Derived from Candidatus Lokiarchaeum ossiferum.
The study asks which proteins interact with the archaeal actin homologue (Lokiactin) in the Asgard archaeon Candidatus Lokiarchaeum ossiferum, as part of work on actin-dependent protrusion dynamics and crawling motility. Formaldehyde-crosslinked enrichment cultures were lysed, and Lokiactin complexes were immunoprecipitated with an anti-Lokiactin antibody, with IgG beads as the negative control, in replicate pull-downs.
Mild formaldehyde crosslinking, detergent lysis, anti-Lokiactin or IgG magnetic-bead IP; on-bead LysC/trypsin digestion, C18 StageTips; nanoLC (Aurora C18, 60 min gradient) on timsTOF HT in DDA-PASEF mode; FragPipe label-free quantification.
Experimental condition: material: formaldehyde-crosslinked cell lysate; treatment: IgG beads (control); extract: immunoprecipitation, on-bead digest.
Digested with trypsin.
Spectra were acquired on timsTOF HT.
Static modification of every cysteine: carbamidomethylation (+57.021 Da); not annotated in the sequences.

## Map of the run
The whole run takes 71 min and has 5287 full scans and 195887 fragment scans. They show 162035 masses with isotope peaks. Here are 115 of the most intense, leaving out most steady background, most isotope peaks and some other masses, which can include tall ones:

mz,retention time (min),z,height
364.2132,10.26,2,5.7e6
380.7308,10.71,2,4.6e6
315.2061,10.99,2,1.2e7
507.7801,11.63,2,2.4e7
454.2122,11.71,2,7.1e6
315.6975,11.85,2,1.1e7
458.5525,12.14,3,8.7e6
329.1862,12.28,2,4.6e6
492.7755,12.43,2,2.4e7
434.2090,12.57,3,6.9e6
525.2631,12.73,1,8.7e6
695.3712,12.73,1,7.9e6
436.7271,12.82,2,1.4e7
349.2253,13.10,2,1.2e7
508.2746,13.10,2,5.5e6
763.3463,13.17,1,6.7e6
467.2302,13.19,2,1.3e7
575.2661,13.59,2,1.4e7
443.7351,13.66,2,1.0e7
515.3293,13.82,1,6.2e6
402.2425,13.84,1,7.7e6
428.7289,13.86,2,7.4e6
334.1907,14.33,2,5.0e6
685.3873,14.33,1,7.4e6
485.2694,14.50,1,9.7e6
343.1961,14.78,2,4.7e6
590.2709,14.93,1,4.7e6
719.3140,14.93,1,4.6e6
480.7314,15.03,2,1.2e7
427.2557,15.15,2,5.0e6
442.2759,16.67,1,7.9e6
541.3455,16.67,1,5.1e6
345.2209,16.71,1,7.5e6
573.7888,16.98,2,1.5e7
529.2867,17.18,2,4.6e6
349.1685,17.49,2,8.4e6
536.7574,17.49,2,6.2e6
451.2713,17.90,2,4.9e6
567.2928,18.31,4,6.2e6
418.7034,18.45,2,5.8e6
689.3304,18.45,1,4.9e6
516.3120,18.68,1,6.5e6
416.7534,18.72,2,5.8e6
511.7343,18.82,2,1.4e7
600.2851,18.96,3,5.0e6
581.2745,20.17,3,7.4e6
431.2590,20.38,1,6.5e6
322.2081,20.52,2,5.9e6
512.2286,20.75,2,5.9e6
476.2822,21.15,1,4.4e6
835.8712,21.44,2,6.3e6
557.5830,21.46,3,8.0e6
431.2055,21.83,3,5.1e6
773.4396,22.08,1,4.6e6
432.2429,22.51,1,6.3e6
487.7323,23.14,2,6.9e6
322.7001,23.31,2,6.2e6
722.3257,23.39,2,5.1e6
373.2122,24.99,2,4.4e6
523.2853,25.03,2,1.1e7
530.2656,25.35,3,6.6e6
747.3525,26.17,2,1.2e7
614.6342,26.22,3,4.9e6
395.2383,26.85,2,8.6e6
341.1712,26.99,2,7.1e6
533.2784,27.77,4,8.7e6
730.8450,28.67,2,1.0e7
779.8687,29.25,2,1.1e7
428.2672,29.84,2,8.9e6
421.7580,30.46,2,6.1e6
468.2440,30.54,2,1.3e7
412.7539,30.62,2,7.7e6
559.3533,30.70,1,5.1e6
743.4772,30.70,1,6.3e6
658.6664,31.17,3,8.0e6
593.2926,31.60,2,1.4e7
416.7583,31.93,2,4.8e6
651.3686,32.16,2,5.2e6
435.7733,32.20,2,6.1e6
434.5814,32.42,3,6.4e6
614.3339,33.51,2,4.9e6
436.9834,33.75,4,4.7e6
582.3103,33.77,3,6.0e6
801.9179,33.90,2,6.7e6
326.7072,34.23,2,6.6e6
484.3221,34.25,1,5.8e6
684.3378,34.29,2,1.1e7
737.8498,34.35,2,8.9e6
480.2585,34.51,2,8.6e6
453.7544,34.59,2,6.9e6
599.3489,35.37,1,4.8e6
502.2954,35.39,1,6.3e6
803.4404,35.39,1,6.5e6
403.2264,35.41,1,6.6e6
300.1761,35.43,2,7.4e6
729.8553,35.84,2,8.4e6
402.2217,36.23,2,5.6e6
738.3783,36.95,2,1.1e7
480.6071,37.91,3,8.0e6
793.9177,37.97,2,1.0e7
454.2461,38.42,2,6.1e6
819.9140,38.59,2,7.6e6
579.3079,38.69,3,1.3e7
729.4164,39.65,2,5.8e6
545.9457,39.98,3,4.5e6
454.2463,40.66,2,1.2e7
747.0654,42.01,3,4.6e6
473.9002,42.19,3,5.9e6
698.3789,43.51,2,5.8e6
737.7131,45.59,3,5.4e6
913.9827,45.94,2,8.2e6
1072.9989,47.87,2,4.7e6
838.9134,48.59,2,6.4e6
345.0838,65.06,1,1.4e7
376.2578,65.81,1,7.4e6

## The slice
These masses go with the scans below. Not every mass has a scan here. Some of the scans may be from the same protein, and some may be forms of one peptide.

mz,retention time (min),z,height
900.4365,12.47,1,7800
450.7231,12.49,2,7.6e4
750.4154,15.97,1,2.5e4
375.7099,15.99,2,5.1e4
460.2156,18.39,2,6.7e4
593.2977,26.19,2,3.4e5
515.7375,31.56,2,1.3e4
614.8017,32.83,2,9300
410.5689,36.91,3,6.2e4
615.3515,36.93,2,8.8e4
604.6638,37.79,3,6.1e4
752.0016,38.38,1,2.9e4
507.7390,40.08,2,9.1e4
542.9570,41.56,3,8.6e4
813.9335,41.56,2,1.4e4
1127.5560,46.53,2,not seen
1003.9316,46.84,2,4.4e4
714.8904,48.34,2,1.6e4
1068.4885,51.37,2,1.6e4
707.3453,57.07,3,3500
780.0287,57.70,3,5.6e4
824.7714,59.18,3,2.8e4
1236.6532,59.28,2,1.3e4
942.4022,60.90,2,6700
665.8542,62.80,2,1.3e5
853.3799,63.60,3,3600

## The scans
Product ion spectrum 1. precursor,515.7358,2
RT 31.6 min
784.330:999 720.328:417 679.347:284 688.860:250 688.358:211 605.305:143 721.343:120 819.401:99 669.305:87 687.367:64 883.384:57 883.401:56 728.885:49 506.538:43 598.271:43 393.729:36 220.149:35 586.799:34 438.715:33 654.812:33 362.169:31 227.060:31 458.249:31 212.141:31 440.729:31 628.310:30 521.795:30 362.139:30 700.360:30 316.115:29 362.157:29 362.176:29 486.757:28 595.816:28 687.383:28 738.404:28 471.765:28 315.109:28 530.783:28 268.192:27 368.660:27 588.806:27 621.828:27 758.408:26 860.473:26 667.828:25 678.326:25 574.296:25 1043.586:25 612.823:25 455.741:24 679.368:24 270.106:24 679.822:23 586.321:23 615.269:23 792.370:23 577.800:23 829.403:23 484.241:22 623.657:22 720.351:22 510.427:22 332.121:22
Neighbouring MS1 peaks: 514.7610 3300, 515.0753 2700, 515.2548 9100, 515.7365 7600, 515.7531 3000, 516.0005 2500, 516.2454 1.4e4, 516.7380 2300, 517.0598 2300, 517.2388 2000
Peptide matches:
1) FVDAM(+15.99)FER (confidence 0.99)
Protein: 2-aminoethylphosphonate--pyruvate transaminase (NEF87_002045, A0ABY6HQH5)
Interpreted peaks:
- 362.169: b3
- 598.271: y4
- 605.305: y5-CH4SO
- 669.305: y5
- 784.330: y6
- 819.401: y7-CH4SO
- 883.401: y7

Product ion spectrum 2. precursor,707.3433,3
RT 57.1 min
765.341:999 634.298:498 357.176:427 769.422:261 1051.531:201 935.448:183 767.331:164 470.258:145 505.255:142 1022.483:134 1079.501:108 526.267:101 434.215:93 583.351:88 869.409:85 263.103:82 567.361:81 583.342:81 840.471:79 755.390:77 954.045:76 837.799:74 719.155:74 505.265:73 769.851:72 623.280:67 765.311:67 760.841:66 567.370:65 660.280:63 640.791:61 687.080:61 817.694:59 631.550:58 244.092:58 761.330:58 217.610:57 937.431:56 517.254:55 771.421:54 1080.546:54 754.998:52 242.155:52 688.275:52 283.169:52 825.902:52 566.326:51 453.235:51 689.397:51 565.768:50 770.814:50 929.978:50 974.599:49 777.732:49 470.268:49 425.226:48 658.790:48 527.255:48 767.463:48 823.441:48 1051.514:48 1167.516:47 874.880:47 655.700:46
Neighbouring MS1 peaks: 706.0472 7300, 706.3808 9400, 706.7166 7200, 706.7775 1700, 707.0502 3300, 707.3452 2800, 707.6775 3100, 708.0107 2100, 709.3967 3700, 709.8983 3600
Peptide matches:
1) NEILIWANSGSGIMEACVR (confidence 0.99)
Protein: 2-aminoethylphosphonate--pyruvate transaminase (NEF87_002045, A0ABY6HQH5)
Interpreted peaks:
- 217.610: y3^2+
- 244.092: b2
- 357.176: b3
- 434.215: y3
- 453.235: b4-NH3
- 470.258: b4
- 505.255: y4
- 566.326: b5-NH3
- 583.342: b5
- 634.298: y5
- 640.791: y12^2+
- 760.841: y14-NH3^2+
- 765.341: y6
- 769.422: b6
- 823.441: b7-NH3
- 825.902: y15^2+
- 840.471: b7
- 929.978: y17-H2O^2+
- 935.448: y8
- 1022.483: y9
- 1079.501: y10
- 1080.546: b10-H2O

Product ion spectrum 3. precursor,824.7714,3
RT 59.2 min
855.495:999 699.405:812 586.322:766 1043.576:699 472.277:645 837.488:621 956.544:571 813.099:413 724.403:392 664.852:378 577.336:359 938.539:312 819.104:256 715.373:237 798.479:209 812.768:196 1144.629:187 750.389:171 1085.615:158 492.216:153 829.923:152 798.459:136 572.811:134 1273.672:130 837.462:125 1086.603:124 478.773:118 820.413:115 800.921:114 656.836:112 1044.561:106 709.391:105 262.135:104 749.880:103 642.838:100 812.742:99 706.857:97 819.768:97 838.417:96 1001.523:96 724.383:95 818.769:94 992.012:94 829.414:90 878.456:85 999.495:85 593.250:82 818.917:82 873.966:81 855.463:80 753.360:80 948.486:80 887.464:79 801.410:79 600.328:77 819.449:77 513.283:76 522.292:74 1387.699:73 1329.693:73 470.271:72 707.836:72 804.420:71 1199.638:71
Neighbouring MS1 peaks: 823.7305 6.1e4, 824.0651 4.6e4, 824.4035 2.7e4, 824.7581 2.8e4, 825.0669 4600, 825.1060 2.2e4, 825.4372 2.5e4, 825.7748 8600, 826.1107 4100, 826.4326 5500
Peptide matches:
1) KYSVVFITFNETSTGVLNPLDK (confidence 0.99)
Protein: 2-aminoethylphosphonate--pyruvate transaminase (NEF87_002045, A0ABY6HQH5)
Interpreted peaks:
- 472.277: y4
- 478.773: y9^2+
- 513.283: y10-H2O^2+
- 522.292: y10^2+
- 572.811: y11^2+
- 577.336: b5
- 586.322: y5
- 600.328: b10^2+
- 664.852: b11^2+
- 699.405: y6
- 706.857: b12-NH3^2+
- 715.373: b12^2+
- 724.403: b6
- 749.880: b13-H2O^2+
- 750.389: b13-H2O^2+ 13C
- 798.479: y7
- 818.769: p-H2O^3+
- 819.104: p-NH3^3+
- 829.414: b15-NH3^2+
- 829.923: b15-NH3^2+ 13C
- 837.488: b7
- 855.495: y8
- 878.456: b16-H2O^2+
- 887.464: b16^2+
- 938.539: b8
- 948.486: y17^2+
- 956.544: y9
- 992.012: b18-H2O^2+
- 1043.576: y10
- 1085.615: b9
- 1144.629: y11
- 1199.638: b10
- 1273.672: y12
- 1387.699: y13

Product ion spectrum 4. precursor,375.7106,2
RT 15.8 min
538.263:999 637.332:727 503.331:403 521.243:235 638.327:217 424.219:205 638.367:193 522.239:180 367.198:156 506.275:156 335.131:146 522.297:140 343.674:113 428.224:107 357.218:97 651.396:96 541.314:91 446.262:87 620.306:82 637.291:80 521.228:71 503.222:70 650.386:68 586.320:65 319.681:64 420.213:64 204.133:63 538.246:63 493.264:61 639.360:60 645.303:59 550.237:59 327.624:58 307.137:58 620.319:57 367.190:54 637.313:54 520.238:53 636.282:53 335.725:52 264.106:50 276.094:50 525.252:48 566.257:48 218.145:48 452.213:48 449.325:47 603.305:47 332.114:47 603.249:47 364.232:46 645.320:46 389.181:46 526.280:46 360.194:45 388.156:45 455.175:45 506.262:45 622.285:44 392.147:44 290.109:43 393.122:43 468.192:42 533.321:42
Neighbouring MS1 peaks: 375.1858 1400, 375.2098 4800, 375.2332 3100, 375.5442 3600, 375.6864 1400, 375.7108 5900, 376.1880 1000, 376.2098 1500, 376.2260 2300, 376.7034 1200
Peptide matches:
1) IVNGYGK (confidence 0.99)
Protein: 2-aminoethylphosphonate--pyruvate transaminase (NEF87_002045, A0ABY6HQH5)
Interpreted peaks:
- 204.133: y2
- 367.198: y3
- 424.219: y4
- 521.243: y5-NH3
- 538.263: y5
- 620.306: y6-NH3
- 637.332: y6

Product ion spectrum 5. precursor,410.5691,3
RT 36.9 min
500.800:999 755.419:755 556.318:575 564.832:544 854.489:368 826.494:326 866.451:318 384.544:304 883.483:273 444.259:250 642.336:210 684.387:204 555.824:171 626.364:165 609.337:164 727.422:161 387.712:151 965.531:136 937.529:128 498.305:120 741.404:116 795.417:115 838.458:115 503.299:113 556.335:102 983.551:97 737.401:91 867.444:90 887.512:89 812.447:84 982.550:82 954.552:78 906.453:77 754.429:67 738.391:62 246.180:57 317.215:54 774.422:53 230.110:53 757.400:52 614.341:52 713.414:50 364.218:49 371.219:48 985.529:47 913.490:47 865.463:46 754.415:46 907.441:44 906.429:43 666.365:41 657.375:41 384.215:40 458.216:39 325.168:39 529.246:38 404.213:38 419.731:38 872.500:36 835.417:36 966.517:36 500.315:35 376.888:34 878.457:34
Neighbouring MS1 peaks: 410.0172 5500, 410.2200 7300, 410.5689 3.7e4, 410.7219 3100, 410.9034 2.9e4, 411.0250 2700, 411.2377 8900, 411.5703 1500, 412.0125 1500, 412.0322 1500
Peptide matches:
1) TQLIRDWAVK (confidence 0.99)
Protein: 2-aminoethylphosphonate--pyruvate transaminase (NEF87_002045, A0ABY6HQH5)
Interpreted peaks:
- 230.110: b2
- 246.180: y2
- 317.215: y3
- 376.888: y9^3+
- 387.712: y6^2+
- 444.259: y7^2+
- 458.216: internal RDW
- 498.305: internal LIRD
- 500.800: y8^2+
- 503.299: y4
- 555.824: y9-H2O^2+
- 556.318: y9-NH3^2+
- 564.832: y9^2+
- 727.422: b6
- 757.400: y6-NH3
- 774.422: y6
- 887.512: y7
- 913.490: b7
- 966.517: b8-H2O
- 983.551: y8-NH3

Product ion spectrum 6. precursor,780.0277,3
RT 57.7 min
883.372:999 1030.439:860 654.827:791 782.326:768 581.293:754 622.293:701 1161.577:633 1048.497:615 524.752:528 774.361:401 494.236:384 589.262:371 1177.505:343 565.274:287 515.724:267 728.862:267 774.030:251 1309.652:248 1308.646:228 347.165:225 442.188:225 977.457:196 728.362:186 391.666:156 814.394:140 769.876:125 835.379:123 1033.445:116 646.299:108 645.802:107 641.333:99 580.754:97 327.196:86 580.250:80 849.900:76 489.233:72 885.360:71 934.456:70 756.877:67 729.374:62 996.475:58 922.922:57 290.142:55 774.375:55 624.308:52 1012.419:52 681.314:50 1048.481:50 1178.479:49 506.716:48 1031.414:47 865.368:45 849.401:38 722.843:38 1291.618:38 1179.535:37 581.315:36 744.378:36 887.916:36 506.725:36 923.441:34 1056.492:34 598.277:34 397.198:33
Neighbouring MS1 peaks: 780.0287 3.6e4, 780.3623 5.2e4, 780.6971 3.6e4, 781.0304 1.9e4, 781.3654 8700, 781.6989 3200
Peptide matches:
1) NLVKDDEYALFFTCGAFGDR (confidence 0.99)
Protein: 2-aminoethylphosphonate--pyruvate transaminase (NEF87_002045, A0ABY6HQH5)
Interpreted peaks:
- 290.142: y2
- 347.165: y3
- 391.666: y7^2+
- 442.188: y8^2+
- 489.233: b8^2+
- 494.236: y4
- 506.716: y9-H2O^2+
- 515.724: y9^2+
- 524.752: b9^2+
- 565.274: y5
- 580.250: y10-H2O^2+
- 580.754: y10-NH3^2+
- 581.293: b10^2+
- 589.262: y10^2+
- 622.293: y6
- 645.802: y11^2+
- 646.299: y11^2+ 13C
- 654.827: b11^2+
- 681.314: y12^2+
- 728.362: b12^2+
- 728.862: b12^2+ 13C
- 769.876: b13-H2O^2+
- 774.030: p-H2O^3+
- 774.361: p-NH3^3+
- 782.326: y7
- 814.394: b7
- 849.900: b14-H2O^2+
- 865.368: y8-H2O
- 883.372: y8
- 922.922: b16^2+
- 977.457: b8
- 996.475: b17^2+
- 1012.419: y9-H2O
- 1030.439: y9
- 1048.497: b9
- 1161.577: b10
- 1177.505: y10
- 1291.618: b11-NH3
- 1308.646: b11
- 1309.652: b11 13C

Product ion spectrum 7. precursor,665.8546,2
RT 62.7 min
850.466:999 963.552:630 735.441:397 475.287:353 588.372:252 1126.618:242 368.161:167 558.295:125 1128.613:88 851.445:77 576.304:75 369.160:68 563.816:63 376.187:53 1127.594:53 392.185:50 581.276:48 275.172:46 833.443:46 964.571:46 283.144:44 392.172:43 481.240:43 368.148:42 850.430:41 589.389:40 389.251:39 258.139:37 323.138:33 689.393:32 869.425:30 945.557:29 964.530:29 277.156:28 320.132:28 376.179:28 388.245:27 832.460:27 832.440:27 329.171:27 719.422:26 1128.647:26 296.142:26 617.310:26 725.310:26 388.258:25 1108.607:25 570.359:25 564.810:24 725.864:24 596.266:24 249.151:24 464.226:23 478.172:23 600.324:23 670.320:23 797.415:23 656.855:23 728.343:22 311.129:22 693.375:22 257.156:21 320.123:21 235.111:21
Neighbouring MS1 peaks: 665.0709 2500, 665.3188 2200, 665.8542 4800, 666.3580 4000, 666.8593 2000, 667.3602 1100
Peptide matches:
1) GFYLDFLSLQK (confidence 0.99)
Protein: 2-aminoethylphosphonate--pyruvate transaminase (NEF87_002045, A0ABY6HQH5)
Interpreted peaks:
- 275.172: y2
- 277.156: internal YL
- 368.161: b3
- 376.187: internal LDF
- 388.258: y3
- 475.287: y4
- 481.240: b4
- 563.816: y9^2+
- 570.359: y5-H2O
- 588.372: y5
- 596.266: b5
- 656.855: p-H2O^2+
- 735.441: y6
- 832.460: y7-H2O
- 833.443: y7-NH3
- 850.466: y7
- 963.552: y8
- 1108.607: y9-H2O
- 1126.618: y9

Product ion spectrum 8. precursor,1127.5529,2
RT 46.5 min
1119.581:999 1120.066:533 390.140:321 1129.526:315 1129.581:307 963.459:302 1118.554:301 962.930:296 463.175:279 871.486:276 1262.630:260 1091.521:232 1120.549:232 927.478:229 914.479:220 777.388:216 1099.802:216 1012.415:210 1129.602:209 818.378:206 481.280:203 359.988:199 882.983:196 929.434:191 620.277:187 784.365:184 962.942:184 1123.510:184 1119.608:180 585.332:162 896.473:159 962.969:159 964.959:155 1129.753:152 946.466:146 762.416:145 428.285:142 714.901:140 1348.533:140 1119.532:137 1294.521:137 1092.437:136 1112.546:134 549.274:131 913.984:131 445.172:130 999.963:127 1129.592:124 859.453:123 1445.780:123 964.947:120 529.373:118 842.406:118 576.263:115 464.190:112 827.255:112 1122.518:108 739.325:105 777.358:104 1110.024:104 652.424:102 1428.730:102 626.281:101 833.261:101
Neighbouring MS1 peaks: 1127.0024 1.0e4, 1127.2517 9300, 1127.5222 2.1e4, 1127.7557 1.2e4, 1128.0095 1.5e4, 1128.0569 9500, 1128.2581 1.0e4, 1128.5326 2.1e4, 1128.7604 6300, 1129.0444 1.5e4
Peptide matches:
1) EGFEIYSPEGYHSQTVVAIK (confidence 0.90)
Protein: 2-aminoethylphosphonate--pyruvate transaminase (NEF87_002045, A0ABY6HQH5)
Interpreted peaks:
- 445.172: b4-H2O
- 463.175: b4
- 529.373: y5
- 576.263: b5
- 739.325: b6
- 896.473: y16^2+
- 1118.554: p-H2O^2+
- 1428.730: y13

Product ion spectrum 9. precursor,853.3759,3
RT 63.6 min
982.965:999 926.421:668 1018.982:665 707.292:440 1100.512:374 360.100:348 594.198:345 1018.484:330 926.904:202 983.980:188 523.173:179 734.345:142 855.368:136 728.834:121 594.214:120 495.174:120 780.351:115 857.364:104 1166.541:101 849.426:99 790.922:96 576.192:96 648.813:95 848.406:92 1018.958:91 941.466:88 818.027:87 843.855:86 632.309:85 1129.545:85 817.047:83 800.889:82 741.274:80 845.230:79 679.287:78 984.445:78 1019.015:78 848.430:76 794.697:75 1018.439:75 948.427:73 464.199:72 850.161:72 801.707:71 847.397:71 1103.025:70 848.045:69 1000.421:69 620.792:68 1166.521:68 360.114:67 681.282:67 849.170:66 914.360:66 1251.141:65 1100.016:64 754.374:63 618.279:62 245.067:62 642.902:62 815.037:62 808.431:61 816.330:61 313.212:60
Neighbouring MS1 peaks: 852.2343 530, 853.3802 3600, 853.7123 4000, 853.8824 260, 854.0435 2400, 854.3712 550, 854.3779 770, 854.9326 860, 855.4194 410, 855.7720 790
Peptide matches:
1) DDEYALFFTCGAFGDRWASMAK (confidence 0.90)
Protein: 2-aminoethylphosphonate--pyruvate transaminase (NEF87_002045, A0ABY6HQH5)
Interpreted peaks:
- 360.100: b3
- 495.174: a4
- 523.173: b4
- 576.192: b5-H2O
- 594.198: b5
- 648.813: y12^2+
- 707.292: b6
- 728.834: y13^2+
- 815.037: y21^3+
- 926.421: y16^2+
- 982.965: y17^2+
- 1018.484: y18^2+
- 1018.982: y18^2+ 13C
- 1100.016: y19^2+

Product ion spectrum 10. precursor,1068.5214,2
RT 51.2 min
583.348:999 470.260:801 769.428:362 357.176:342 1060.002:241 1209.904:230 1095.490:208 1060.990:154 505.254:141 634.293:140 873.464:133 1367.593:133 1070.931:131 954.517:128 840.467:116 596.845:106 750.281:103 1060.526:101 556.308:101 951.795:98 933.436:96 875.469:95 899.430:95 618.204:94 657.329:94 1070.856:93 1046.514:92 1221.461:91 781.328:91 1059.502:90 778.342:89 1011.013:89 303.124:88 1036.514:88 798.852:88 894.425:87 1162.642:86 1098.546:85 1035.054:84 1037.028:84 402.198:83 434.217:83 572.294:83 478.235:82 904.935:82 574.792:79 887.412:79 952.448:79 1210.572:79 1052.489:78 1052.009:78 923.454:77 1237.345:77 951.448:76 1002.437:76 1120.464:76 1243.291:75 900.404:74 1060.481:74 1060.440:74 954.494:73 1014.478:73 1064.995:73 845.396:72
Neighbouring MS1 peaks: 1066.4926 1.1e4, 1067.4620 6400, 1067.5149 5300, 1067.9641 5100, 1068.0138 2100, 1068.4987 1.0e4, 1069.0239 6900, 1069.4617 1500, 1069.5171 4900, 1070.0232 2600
Relative to scan 2, the neutral mass is about 16.02 Da heavier. Shared peaks include that scan's b3, b4, b5, b6, b7, y3, y4 and y5. Moved by the same mass: scan 2's y8 to 951.448.
Peptide matches:
1) NEILIWANSGSGIM(+15.99)EACVR (confidence 0.99)
Protein: 2-aminoethylphosphonate--pyruvate transaminase (NEF87_002045, A0ABY6HQH5)
Interpreted peaks:
- 357.176: b3
- 434.217: y3
- 470.260: b4
- 505.254: y4
- 583.348: b5
- 634.293: y5
- 769.428: b6
- 781.328: y6
- 840.467: b7
- 894.425: y7
- 933.436: y8-H2O
- 951.448: y8
- 952.448: y8 13C
- 954.494: b8
- 1036.514: p-CH4SO^2+
- 1059.502: p-H2O^2+
- 1060.002: p-NH3^2+
- 1095.490: y10
- 1098.546: b10
- 1367.593: y13

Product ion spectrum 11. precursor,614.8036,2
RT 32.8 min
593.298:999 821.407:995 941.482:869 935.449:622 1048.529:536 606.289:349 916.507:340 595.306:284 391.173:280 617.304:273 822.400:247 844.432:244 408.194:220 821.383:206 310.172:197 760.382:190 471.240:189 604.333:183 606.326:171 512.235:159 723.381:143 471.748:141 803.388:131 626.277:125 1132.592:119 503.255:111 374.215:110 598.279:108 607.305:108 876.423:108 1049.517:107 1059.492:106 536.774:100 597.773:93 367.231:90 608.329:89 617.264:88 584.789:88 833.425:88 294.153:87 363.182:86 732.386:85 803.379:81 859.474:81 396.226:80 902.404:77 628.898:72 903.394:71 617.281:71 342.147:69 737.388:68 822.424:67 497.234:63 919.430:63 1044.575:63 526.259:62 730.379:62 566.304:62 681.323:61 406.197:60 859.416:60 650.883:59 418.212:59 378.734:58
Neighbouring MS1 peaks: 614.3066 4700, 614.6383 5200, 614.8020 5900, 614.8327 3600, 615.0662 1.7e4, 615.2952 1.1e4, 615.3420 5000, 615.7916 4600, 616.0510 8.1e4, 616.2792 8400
Peptide matches:
1) (+43.01)-HLNPEGIDYK (confidence 0.90)
Protein: 2-aminoethylphosphonate--pyruvate transaminase (NEF87_002045, A0ABY6HQH5)
Interpreted peaks:
- 294.153: b2
- 310.172: y2
- 391.173: b3-NH3
- 408.194: b3
- 512.235: internal PEGID
- 595.306: y5
- 606.289: p-NH3^2+
- 617.264: b5-NH3
- 803.388: y7-H2O
- 821.407: y7
- 902.404: b8-NH3
- 919.430: b8
- 935.449: y8
- 1048.529: y9

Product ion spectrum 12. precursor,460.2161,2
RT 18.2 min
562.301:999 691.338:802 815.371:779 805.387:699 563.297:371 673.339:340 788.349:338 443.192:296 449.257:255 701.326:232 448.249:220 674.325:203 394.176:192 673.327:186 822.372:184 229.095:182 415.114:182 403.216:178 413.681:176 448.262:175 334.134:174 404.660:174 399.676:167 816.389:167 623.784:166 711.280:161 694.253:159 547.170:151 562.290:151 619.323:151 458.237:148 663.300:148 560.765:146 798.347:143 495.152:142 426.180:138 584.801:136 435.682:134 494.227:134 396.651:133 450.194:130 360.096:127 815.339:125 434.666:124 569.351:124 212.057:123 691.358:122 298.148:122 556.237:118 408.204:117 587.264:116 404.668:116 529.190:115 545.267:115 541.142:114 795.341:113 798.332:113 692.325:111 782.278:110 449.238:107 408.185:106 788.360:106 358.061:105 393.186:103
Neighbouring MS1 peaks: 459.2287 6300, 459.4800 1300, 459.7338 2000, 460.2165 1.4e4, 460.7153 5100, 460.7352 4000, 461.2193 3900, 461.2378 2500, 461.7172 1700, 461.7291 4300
Peptide matches:
1) NNENGPFK (confidence 0.99)
Protein: 2-aminoethylphosphonate--pyruvate transaminase (NEF87_002045, A0ABY6HQH5)
Interpreted peaks:
- 229.095: b2
- 448.249: y4
- 529.190: b5
- 545.267: y5-NH3
- 562.301: y5
- 673.327: y6-H2O
- 674.325: y6-NH3
- 691.338: y6
- 788.360: y7-NH3
- 805.387: y7

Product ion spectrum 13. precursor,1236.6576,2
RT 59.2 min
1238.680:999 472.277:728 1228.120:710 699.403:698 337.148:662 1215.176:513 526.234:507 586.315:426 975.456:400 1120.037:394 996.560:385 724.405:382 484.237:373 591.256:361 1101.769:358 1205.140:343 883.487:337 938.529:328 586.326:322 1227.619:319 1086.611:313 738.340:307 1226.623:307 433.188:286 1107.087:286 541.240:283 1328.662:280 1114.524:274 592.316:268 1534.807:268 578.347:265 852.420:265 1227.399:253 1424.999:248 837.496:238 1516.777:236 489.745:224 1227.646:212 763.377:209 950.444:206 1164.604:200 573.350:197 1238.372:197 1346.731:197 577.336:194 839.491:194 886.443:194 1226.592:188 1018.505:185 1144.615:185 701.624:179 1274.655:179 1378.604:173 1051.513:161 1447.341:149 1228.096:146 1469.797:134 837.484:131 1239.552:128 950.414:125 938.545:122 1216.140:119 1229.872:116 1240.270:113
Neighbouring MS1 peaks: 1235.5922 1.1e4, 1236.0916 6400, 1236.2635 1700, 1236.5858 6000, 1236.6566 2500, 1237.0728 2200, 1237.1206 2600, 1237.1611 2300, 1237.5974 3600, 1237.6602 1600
The same neutral mass as scan 3, in a different charge state and at about the same time. Shared peaks include that scan's b5, b6, b7, b8, y4, y5, y6 and y11.
Peptide matches:
1) KYSVVFITFNETSTGVLNPLDK (confidence 0.90)
Protein: 2-aminoethylphosphonate--pyruvate transaminase (NEF87_002045, A0ABY6HQH5)
Interpreted peaks:
- 472.277: y4
- 577.336: b5
- 586.315: y5
- 699.403: y6
- 724.405: b6
- 837.484: b7
- 938.529: b8
- 1144.615: y11
- 1227.646: p-H2O^2+
- 1228.120: p-NH3^2+
- 1328.662: b11
- 1516.777: b13

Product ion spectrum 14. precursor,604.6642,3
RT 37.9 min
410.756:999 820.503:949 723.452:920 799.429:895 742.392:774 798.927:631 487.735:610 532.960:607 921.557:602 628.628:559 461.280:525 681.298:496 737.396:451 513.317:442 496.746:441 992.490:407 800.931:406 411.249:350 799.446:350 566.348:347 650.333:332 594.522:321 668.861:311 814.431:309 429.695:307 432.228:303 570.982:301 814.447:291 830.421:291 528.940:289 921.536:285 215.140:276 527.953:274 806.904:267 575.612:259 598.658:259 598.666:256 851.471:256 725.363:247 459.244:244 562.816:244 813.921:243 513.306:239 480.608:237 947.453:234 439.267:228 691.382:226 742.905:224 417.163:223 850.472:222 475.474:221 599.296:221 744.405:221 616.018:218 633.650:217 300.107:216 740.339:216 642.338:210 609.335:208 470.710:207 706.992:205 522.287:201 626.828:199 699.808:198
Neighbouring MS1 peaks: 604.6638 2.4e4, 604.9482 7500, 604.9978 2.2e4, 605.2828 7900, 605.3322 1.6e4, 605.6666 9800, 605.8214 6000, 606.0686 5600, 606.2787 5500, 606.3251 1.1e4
Peptide matches:
1) GKNDEHPITPPIPQIR (confidence 0.90)
Protein: 2-aminoethylphosphonate--pyruvate transaminase (NEF87_002045, A0ABY6HQH5)
Interpreted peaks:
- 410.756: y7^2+
- 461.280: y8^2+
- 487.735: b9-H2O^2+
- 496.746: b9^2+
- 513.317: y4
- 566.348: y10^2+
- 598.658: p-H2O^3+
- 650.333: b12^2+
- 681.298: b6
- 723.452: y6
- 813.921: y14^2+
- 820.503: y7
- 921.557: y8
- 992.490: b9

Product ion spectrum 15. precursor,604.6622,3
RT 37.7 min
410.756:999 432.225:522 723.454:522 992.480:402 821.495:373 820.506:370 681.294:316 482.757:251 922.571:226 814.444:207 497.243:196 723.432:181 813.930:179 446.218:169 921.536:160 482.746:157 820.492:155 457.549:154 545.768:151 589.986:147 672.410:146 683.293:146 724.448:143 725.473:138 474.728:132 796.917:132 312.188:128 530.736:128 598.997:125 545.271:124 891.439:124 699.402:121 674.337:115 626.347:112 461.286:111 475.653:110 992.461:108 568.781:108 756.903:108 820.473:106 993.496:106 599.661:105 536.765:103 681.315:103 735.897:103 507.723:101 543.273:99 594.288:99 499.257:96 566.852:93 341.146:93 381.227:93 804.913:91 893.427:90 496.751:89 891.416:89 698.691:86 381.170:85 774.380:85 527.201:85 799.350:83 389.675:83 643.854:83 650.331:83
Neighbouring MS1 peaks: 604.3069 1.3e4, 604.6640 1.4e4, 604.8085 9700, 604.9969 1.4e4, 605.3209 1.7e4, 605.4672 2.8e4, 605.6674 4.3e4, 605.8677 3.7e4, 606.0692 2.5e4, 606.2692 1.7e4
The same precursor as scan 14 and at about the same time. The peaks in common include scan 14's b9^2+, b12^2+, y6, y7, y7^2+, y8, y8^2+ and y14^2+.
Peptide matches:
1) GKNDEHPITPPIPQIR (confidence 0.99)
Protein: 2-aminoethylphosphonate--pyruvate transaminase (NEF87_002045, A0ABY6HQH5)
Interpreted peaks:
- 341.146: b6^2+
- 381.170: b7-NH3^2+
- 389.675: b7^2+
- 410.756: y7^2+
- 446.218: b8^2+
- 461.286: y8^2+
- 496.751: b9^2+
- 527.201: b5-NH3
- 536.765: b10-NH3^2+
- 545.271: b10^2+
- 545.768: b10^2+ 13C
- 598.997: p-NH3^3+
- 650.331: b12^2+
- 681.294: b6
- 699.402: y12^2+
- 723.454: y6
- 756.903: y13^2+
- 804.913: y14-H2O^2+
- 813.930: y14^2+
- 820.506: y7
- 891.439: b8
- 921.536: y8
- 992.480: b9

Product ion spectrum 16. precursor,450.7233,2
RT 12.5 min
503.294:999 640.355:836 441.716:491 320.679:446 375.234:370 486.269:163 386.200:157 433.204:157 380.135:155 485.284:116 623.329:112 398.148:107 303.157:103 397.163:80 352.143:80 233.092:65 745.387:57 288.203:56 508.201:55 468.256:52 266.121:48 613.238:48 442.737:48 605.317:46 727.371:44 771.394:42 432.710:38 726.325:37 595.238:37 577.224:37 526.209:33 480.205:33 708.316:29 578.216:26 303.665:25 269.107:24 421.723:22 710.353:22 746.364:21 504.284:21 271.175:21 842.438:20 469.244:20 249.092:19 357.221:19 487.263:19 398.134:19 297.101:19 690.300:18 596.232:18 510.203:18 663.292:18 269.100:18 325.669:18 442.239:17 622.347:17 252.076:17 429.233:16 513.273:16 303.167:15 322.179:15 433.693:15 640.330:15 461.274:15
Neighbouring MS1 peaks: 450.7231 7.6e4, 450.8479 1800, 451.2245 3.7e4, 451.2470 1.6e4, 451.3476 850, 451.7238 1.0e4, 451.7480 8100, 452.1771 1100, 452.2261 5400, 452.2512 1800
Peptide matches:
1) EMHQSIR (confidence 0.99)
Protein: 2-aminoethylphosphonate--pyruvate transaminase (NEF87_002045, A0ABY6HQH5)
Interpreted peaks:
- 233.092: a2
- 269.107: internal MH
- 271.175: y2-NH3
- 288.203: y2
- 320.679: y5^2+
- 357.221: y3-H2O
- 375.234: y3
- 380.135: b3-H2O
- 386.200: y6^2+
- 397.163: internal MHQ
- 398.148: b3
- 441.716: p-H2O^2+
- 485.284: y4-H2O
- 486.269: y4-NH3
- 503.294: y4
- 508.201: b4-H2O
- 526.209: b4
- 613.238: b5
- 622.347: y5-H2O
- 623.329: y5-NH3
- 640.355: y5
- 708.316: b6-H2O
- 726.325: b6
- 771.394: y6

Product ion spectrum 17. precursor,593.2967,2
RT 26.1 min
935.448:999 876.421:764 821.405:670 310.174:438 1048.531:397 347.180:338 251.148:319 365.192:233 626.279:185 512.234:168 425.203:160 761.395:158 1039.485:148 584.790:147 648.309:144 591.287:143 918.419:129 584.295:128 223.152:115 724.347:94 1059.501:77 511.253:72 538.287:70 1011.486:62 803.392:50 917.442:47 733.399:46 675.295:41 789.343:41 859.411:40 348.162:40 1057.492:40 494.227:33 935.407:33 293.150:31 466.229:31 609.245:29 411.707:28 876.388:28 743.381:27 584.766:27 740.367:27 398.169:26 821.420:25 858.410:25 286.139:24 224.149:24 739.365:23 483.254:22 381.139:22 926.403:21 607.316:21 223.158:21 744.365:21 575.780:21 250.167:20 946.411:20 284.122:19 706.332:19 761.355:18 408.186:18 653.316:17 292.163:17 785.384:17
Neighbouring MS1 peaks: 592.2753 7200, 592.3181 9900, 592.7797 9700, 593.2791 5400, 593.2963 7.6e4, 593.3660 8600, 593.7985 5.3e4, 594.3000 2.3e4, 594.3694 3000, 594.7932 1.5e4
Against scan 11, this peptide measures about 43.01 Da lighter. The peaks in common include that scan's y2, y7, y8 and y9. Moved by the same mass: scan 11's b8 to 876.421.
Peptide matches:
1) HLNPEGIDYK (confidence 0.99)
Protein: 2-aminoethylphosphonate--pyruvate transaminase (NEF87_002045, A0ABY6HQH5)
Interpreted peaks:
- 223.158: a2
- 251.148: b2
- 284.122: internal PEG
- 286.139: internal GID
- 292.163: y2-H2O
- 293.150: y2-NH3
- 310.174: y2
- 347.180: b3-H2O
- 348.162: b3-NH3
- 365.192: b3
- 398.169: internal NPEG
- 425.203: y3
- 512.234: internal PEGID
- 538.287: y4
- 584.295: p-H2O^2+
- 584.790: p-NH3^2+
- 591.287: b5
- 648.309: b6
- 675.295: internal PEGIDY
- 706.332: y6-H2O
- 724.347: y6
- 733.399: a7
- 743.381: b7-H2O
- 744.365: b7-NH3
- 761.395: b7
- 803.392: y7-H2O
- 821.405: y7
- 858.410: b8-H2O
- 876.421: b8
- 917.442: y8-H2O
- 918.419: y8-NH3
- 935.448: y8
- 1011.486: a9
- 1039.485: b9
- 1048.531: y9

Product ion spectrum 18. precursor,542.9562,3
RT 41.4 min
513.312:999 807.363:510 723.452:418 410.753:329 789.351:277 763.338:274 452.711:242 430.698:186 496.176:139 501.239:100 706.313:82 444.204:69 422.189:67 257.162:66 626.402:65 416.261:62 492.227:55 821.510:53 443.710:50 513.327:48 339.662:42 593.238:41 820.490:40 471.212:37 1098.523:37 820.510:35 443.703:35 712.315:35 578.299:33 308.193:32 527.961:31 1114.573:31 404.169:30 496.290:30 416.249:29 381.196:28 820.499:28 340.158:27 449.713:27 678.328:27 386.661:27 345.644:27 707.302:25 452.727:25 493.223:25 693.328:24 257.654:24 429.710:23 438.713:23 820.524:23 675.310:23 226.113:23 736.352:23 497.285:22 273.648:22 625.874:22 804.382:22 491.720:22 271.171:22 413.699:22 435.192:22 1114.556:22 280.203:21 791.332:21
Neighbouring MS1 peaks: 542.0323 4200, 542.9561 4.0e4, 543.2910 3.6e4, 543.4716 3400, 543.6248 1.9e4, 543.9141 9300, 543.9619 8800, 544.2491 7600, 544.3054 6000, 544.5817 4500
Compared with scan 15, the neutral mass is about 185.12 Da lighter. Shared peaks include that scan's y6, y7 and y7^2+. Moved by the same mass, divided by the ion's charge: that scan's b6 to 496.176 (b4 here), b8 to 706.313 (b6 here), b9 to 807.363 (b7 here), b10^2+ to 452.711 (b8^2+ here).
Peptide matches:
1) NDEHPITPPIPQIR (confidence 0.99)
Protein: 2-aminoethylphosphonate--pyruvate transaminase (NEF87_002045, A0ABY6HQH5)
Interpreted peaks:
- 257.162: y4^2+
- 271.171: y2-NH3
- 410.753: y7^2+
- 416.261: y3
- 443.710: b8-H2O^2+
- 444.204: b8-NH3^2+
- 452.711: b8^2+
- 492.227: b9-H2O^2+
- 496.176: b4
- 496.290: y4-NH3
- 501.239: b9^2+
- 513.312: y4
- 593.238: b5
- 625.874: y11-H2O^2+
- 626.402: y5
- 706.313: b6
- 723.452: y6
- 789.351: b7-H2O
- 807.363: b7
- 820.499: y7
- 1114.556: b10

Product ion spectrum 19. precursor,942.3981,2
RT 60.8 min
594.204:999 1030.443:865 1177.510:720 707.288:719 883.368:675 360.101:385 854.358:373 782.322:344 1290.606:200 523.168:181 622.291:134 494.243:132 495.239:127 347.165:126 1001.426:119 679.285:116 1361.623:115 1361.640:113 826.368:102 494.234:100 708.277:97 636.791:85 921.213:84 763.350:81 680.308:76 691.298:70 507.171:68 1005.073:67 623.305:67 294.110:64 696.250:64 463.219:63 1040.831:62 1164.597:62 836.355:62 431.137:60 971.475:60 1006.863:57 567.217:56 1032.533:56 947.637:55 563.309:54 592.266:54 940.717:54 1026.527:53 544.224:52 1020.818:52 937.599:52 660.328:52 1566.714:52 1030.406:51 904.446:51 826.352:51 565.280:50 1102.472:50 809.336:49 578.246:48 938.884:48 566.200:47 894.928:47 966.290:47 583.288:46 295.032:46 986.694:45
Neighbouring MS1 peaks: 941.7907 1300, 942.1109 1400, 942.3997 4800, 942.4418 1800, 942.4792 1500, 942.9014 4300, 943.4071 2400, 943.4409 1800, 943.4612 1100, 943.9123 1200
Compared with scan 6, the neutral mass is about 454.28 Da lighter. Shared peaks include that scan's y3, y4, y5, y6, y7, y8, y9 and y10. Shifted by that mass: scan 6's b8 to 523.168 (b4 here), b9 to 594.204 (b5 here), b10 to 707.288 (b6 here), b11 to 854.358 (b7 here).
Peptide matches:
1) DDEYALFFTCGAFGDR (confidence 0.99)
Protein: 2-aminoethylphosphonate--pyruvate transaminase (NEF87_002045, A0ABY6HQH5)
Interpreted peaks:
- 347.165: y3
- 360.101: b3
- 494.234: y4
- 523.168: b4
- 565.280: y5
- 594.204: b5
- 622.291: y6
- 636.791: y11-H2O^2+
- 707.288: b6
- 782.322: y7
- 836.355: b7-H2O
- 854.358: b7
- 883.368: y8
- 1001.426: b8
- 1030.443: y9
- 1102.472: b9
- 1177.510: y10
- 1290.606: y11
- 1361.623: y12

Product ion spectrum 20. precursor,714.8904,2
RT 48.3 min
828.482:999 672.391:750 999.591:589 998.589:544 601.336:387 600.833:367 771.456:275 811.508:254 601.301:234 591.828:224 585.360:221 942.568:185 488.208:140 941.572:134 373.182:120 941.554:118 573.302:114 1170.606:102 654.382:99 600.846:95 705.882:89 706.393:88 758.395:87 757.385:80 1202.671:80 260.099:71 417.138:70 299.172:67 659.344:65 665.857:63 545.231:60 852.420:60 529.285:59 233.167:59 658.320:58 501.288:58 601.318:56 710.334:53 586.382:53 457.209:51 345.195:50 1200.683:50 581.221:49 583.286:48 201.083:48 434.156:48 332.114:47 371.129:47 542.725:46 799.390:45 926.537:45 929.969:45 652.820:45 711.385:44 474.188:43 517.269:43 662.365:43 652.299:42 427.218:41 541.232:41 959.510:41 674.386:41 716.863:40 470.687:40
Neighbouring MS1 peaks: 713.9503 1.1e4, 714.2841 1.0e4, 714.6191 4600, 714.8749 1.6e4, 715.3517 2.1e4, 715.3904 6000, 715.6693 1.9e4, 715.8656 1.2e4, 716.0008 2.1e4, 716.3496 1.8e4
Peptide matches:
1) VEW(+15.99)GLGVSPELVK (confidence 0.90)
Protein: 2-aminoethylphosphonate--pyruvate transaminase (NEF87_002045, A0ABY6HQH5)
Interpreted peaks:
- 427.218: internal SPEL
- 488.208: b4
- 573.302: a5
- 583.286: b5-H2O
- 585.360: y5
- 591.828: y11-H2O^2+
- 600.833: y11^2+
- 601.301: b5
- 654.382: y6-H2O
- 658.320: b6
- 672.391: y6
- 705.882: p-H2O^2+
- 757.385: b7
- 771.456: y7
- 828.482: y8
- 941.572: y9
- 998.589: y10
- 999.591: y10 13C

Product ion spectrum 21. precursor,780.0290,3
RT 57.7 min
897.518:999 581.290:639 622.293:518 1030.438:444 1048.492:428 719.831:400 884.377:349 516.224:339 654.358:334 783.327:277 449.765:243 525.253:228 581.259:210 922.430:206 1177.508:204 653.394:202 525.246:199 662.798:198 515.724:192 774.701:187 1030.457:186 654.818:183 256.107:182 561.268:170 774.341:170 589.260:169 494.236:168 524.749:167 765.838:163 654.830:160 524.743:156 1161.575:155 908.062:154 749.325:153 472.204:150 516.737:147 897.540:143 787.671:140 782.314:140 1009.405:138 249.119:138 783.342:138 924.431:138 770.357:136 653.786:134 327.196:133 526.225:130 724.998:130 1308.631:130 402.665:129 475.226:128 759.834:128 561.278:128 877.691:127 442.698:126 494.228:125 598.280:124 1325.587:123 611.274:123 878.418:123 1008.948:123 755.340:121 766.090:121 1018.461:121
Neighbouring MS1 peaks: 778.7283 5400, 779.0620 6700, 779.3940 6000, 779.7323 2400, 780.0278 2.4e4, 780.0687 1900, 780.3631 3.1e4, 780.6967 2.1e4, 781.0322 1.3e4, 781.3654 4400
The same precursor as scan 6 and at about the same time. Shared peaks include scan 6's b11^2+, y4, y6, y7, y9, y9^2+, y10 and y10^2+.
Peptide matches:
1) NLVKDDEYALFFTCGAFGDR (confidence 0.90)
Protein: 2-aminoethylphosphonate--pyruvate transaminase (NEF87_002045, A0ABY6HQH5)
Interpreted peaks:
- 327.196: b3
- 494.236: y4
- 515.724: y9^2+
- 524.749: b9^2+
- 581.290: b10^2+
- 589.260: y10^2+
- 622.293: y6
- 654.830: b11^2+
- 770.357: b13-NH3^2+
- 774.341: p-NH3^3+
- 782.314: y7
- 878.418: b15-H2O^2+
- 1030.438: y9
- 1048.492: b9
- 1161.575: b10
- 1177.508: y10
- 1308.631: b11

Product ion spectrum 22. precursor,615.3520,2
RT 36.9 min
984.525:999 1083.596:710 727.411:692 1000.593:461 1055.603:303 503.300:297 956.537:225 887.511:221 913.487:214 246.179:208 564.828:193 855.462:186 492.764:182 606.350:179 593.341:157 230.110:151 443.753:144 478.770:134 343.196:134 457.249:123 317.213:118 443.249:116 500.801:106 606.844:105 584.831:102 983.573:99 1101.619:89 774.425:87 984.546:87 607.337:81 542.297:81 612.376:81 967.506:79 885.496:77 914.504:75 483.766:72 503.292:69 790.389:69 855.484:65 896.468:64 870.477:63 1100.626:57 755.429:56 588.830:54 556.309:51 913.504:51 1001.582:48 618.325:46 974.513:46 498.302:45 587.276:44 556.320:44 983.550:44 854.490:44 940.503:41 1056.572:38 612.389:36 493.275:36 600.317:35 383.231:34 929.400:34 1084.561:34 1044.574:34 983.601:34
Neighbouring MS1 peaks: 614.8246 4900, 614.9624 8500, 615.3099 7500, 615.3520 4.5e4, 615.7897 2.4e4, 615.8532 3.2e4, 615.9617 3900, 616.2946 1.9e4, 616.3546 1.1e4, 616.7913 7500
The same neutral mass as scan 5, in a different charge state and at about the same time. Shared peaks include scan 5's b7, y2, y3, y4, y6, y7, y8^2+ and y9^2+.
Peptide matches:
1) TQLIRDWAVK (confidence 0.99)
Protein: 2-aminoethylphosphonate--pyruvate transaminase (NEF87_002045, A0ABY6HQH5)
Interpreted peaks:
- 230.110: b2
- 246.179: y2
- 317.213: y3
- 343.196: b3
- 457.249: b7^2+
- 483.766: b8-H2O^2+
- 492.764: b8^2+
- 498.302: internal LIRD
- 500.801: y8^2+
- 503.300: y4
- 542.297: b9^2+
- 556.320: y9-NH3^2+
- 564.828: y9^2+
- 600.317: y5-H2O
- 606.350: p-H2O^2+
- 606.844: p-NH3^2+
- 612.376: b5
- 618.325: y5
- 727.411: b6
- 774.425: y6
- 870.477: y7-NH3
- 885.496: a7
- 887.511: y7
- 896.468: b7-NH3
- 913.487: b7
- 967.506: b8-NH3
- 983.573: y8-NH3
- 984.525: b8
- 1000.593: y8
- 1055.603: a9
- 1083.596: b9

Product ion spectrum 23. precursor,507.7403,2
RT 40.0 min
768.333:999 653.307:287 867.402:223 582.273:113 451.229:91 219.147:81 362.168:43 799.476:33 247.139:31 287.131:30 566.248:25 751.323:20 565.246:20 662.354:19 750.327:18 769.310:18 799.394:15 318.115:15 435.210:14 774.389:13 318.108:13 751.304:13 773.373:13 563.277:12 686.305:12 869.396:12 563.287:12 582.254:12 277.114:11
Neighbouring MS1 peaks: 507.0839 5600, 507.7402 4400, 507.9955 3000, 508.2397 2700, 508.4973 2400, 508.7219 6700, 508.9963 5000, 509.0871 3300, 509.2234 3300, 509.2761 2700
Compared with scan 1, the neutral mass is about 15.99 Da lighter. Shared peaks include that scan's b3. Moved by the same mass: scan 1's y4 to 582.273, y5 to 653.307, y6 to 768.333, y7 to 867.402.
Peptide matches:
1) FVDAMFER (confidence 0.99)
Protein: 2-aminoethylphosphonate--pyruvate transaminase (NEF87_002045, A0ABY6HQH5)
Interpreted peaks:
- 219.147: a2
- 287.131: y2-NH3
- 362.168: b3
- 451.229: y3
- 565.246: y4-NH3
- 582.273: y4
- 653.307: y5
- 750.327: y6-H2O
- 751.304: y6-NH3
- 768.333: y6
- 867.402: y7

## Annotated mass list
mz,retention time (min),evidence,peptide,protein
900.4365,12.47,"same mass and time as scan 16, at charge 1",EMHQSIR,2-aminoethylphosphonate--pyruvate transaminase (A0ABY6HQH5)
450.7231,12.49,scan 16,EMHQSIR,2-aminoethylphosphonate--pyruvate transaminase (A0ABY6HQH5)
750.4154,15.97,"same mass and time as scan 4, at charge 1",IVNGYGK,2-aminoethylphosphonate--pyruvate transaminase (A0ABY6HQH5)
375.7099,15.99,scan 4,IVNGYGK,2-aminoethylphosphonate--pyruvate transaminase (A0ABY6HQH5)
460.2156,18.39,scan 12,NNENGPFK,2-aminoethylphosphonate--pyruvate transaminase (A0ABY6HQH5)
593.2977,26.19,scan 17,HLNPEGIDYK,2-aminoethylphosphonate--pyruvate transaminase (A0ABY6HQH5)
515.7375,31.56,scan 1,FVDAM(+15.99)FER,2-aminoethylphosphonate--pyruvate transaminase (A0ABY6HQH5)
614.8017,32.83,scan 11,(+43.01)-HLNPEGIDYK,2-aminoethylphosphonate--pyruvate transaminase (A0ABY6HQH5)
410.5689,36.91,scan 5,TQLIRDWAVK,2-aminoethylphosphonate--pyruvate transaminase (A0ABY6HQH5)
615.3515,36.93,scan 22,TQLIRDWAVK,2-aminoethylphosphonate--pyruvate transaminase (A0ABY6HQH5)
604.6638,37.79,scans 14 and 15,GKNDEHPITPPIPQIR,2-aminoethylphosphonate--pyruvate transaminase (A0ABY6HQH5)
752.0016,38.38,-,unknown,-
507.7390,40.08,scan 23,FVDAMFER,2-aminoethylphosphonate--pyruvate transaminase (A0ABY6HQH5)
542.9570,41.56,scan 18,NDEHPITPPIPQIR,2-aminoethylphosphonate--pyruvate transaminase (A0ABY6HQH5)
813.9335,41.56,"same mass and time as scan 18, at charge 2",NDEHPITPPIPQIR,2-aminoethylphosphonate--pyruvate transaminase (A0ABY6HQH5)
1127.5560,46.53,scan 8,EGFEIYSPEGYHSQTVVAIK,2-aminoethylphosphonate--pyruvate transaminase (A0ABY6HQH5)
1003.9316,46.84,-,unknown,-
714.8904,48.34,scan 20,VEW(+15.99)GLGVSPELVK,2-aminoethylphosphonate--pyruvate transaminase (A0ABY6HQH5)
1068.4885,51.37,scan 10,NEILIWANSGSGIM(+15.99)EACVR,2-aminoethylphosphonate--pyruvate transaminase (A0ABY6HQH5)
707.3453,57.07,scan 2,NEILIWANSGSGIMEACVR,2-aminoethylphosphonate--pyruvate transaminase (A0ABY6HQH5)
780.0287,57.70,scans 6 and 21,NLVKDDEYALFFTCGAFGDR,2-aminoethylphosphonate--pyruvate transaminase (A0ABY6HQH5)
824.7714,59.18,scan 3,KYSVVFITFNETSTGVLNPLDK,2-aminoethylphosphonate--pyruvate transaminase (A0ABY6HQH5)
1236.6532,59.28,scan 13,KYSVVFITFNETSTGVLNPLDK,2-aminoethylphosphonate--pyruvate transaminase (A0ABY6HQH5)
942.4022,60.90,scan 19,DDEYALFFTCGAFGDR,2-aminoethylphosphonate--pyruvate transaminase (A0ABY6HQH5)
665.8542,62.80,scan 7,GFYLDFLSLQK,2-aminoethylphosphonate--pyruvate transaminase (A0ABY6HQH5)
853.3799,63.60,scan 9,DDEYALFFTCGAFGDRWASMAK,2-aminoethylphosphonate--pyruvate transaminase (A0ABY6HQH5)

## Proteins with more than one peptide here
- Scans 1, 2, 3, 4, 5, 6, 7, 8, 9, 10, 11, 12, 13, 14, 15, 16, 17, 18, 19, 20, 21, 22 and 23: 16 peptides of 2-aminoethylphosphonate--pyruvate transaminase (NEF87_002045, A0ABY6HQH5). These scans cover residues 5-14, 45-51, 62-106, 117-129, 138-159, 228-238, 240-255, 280-317, 326-333 and 337-343 of its 379 residues.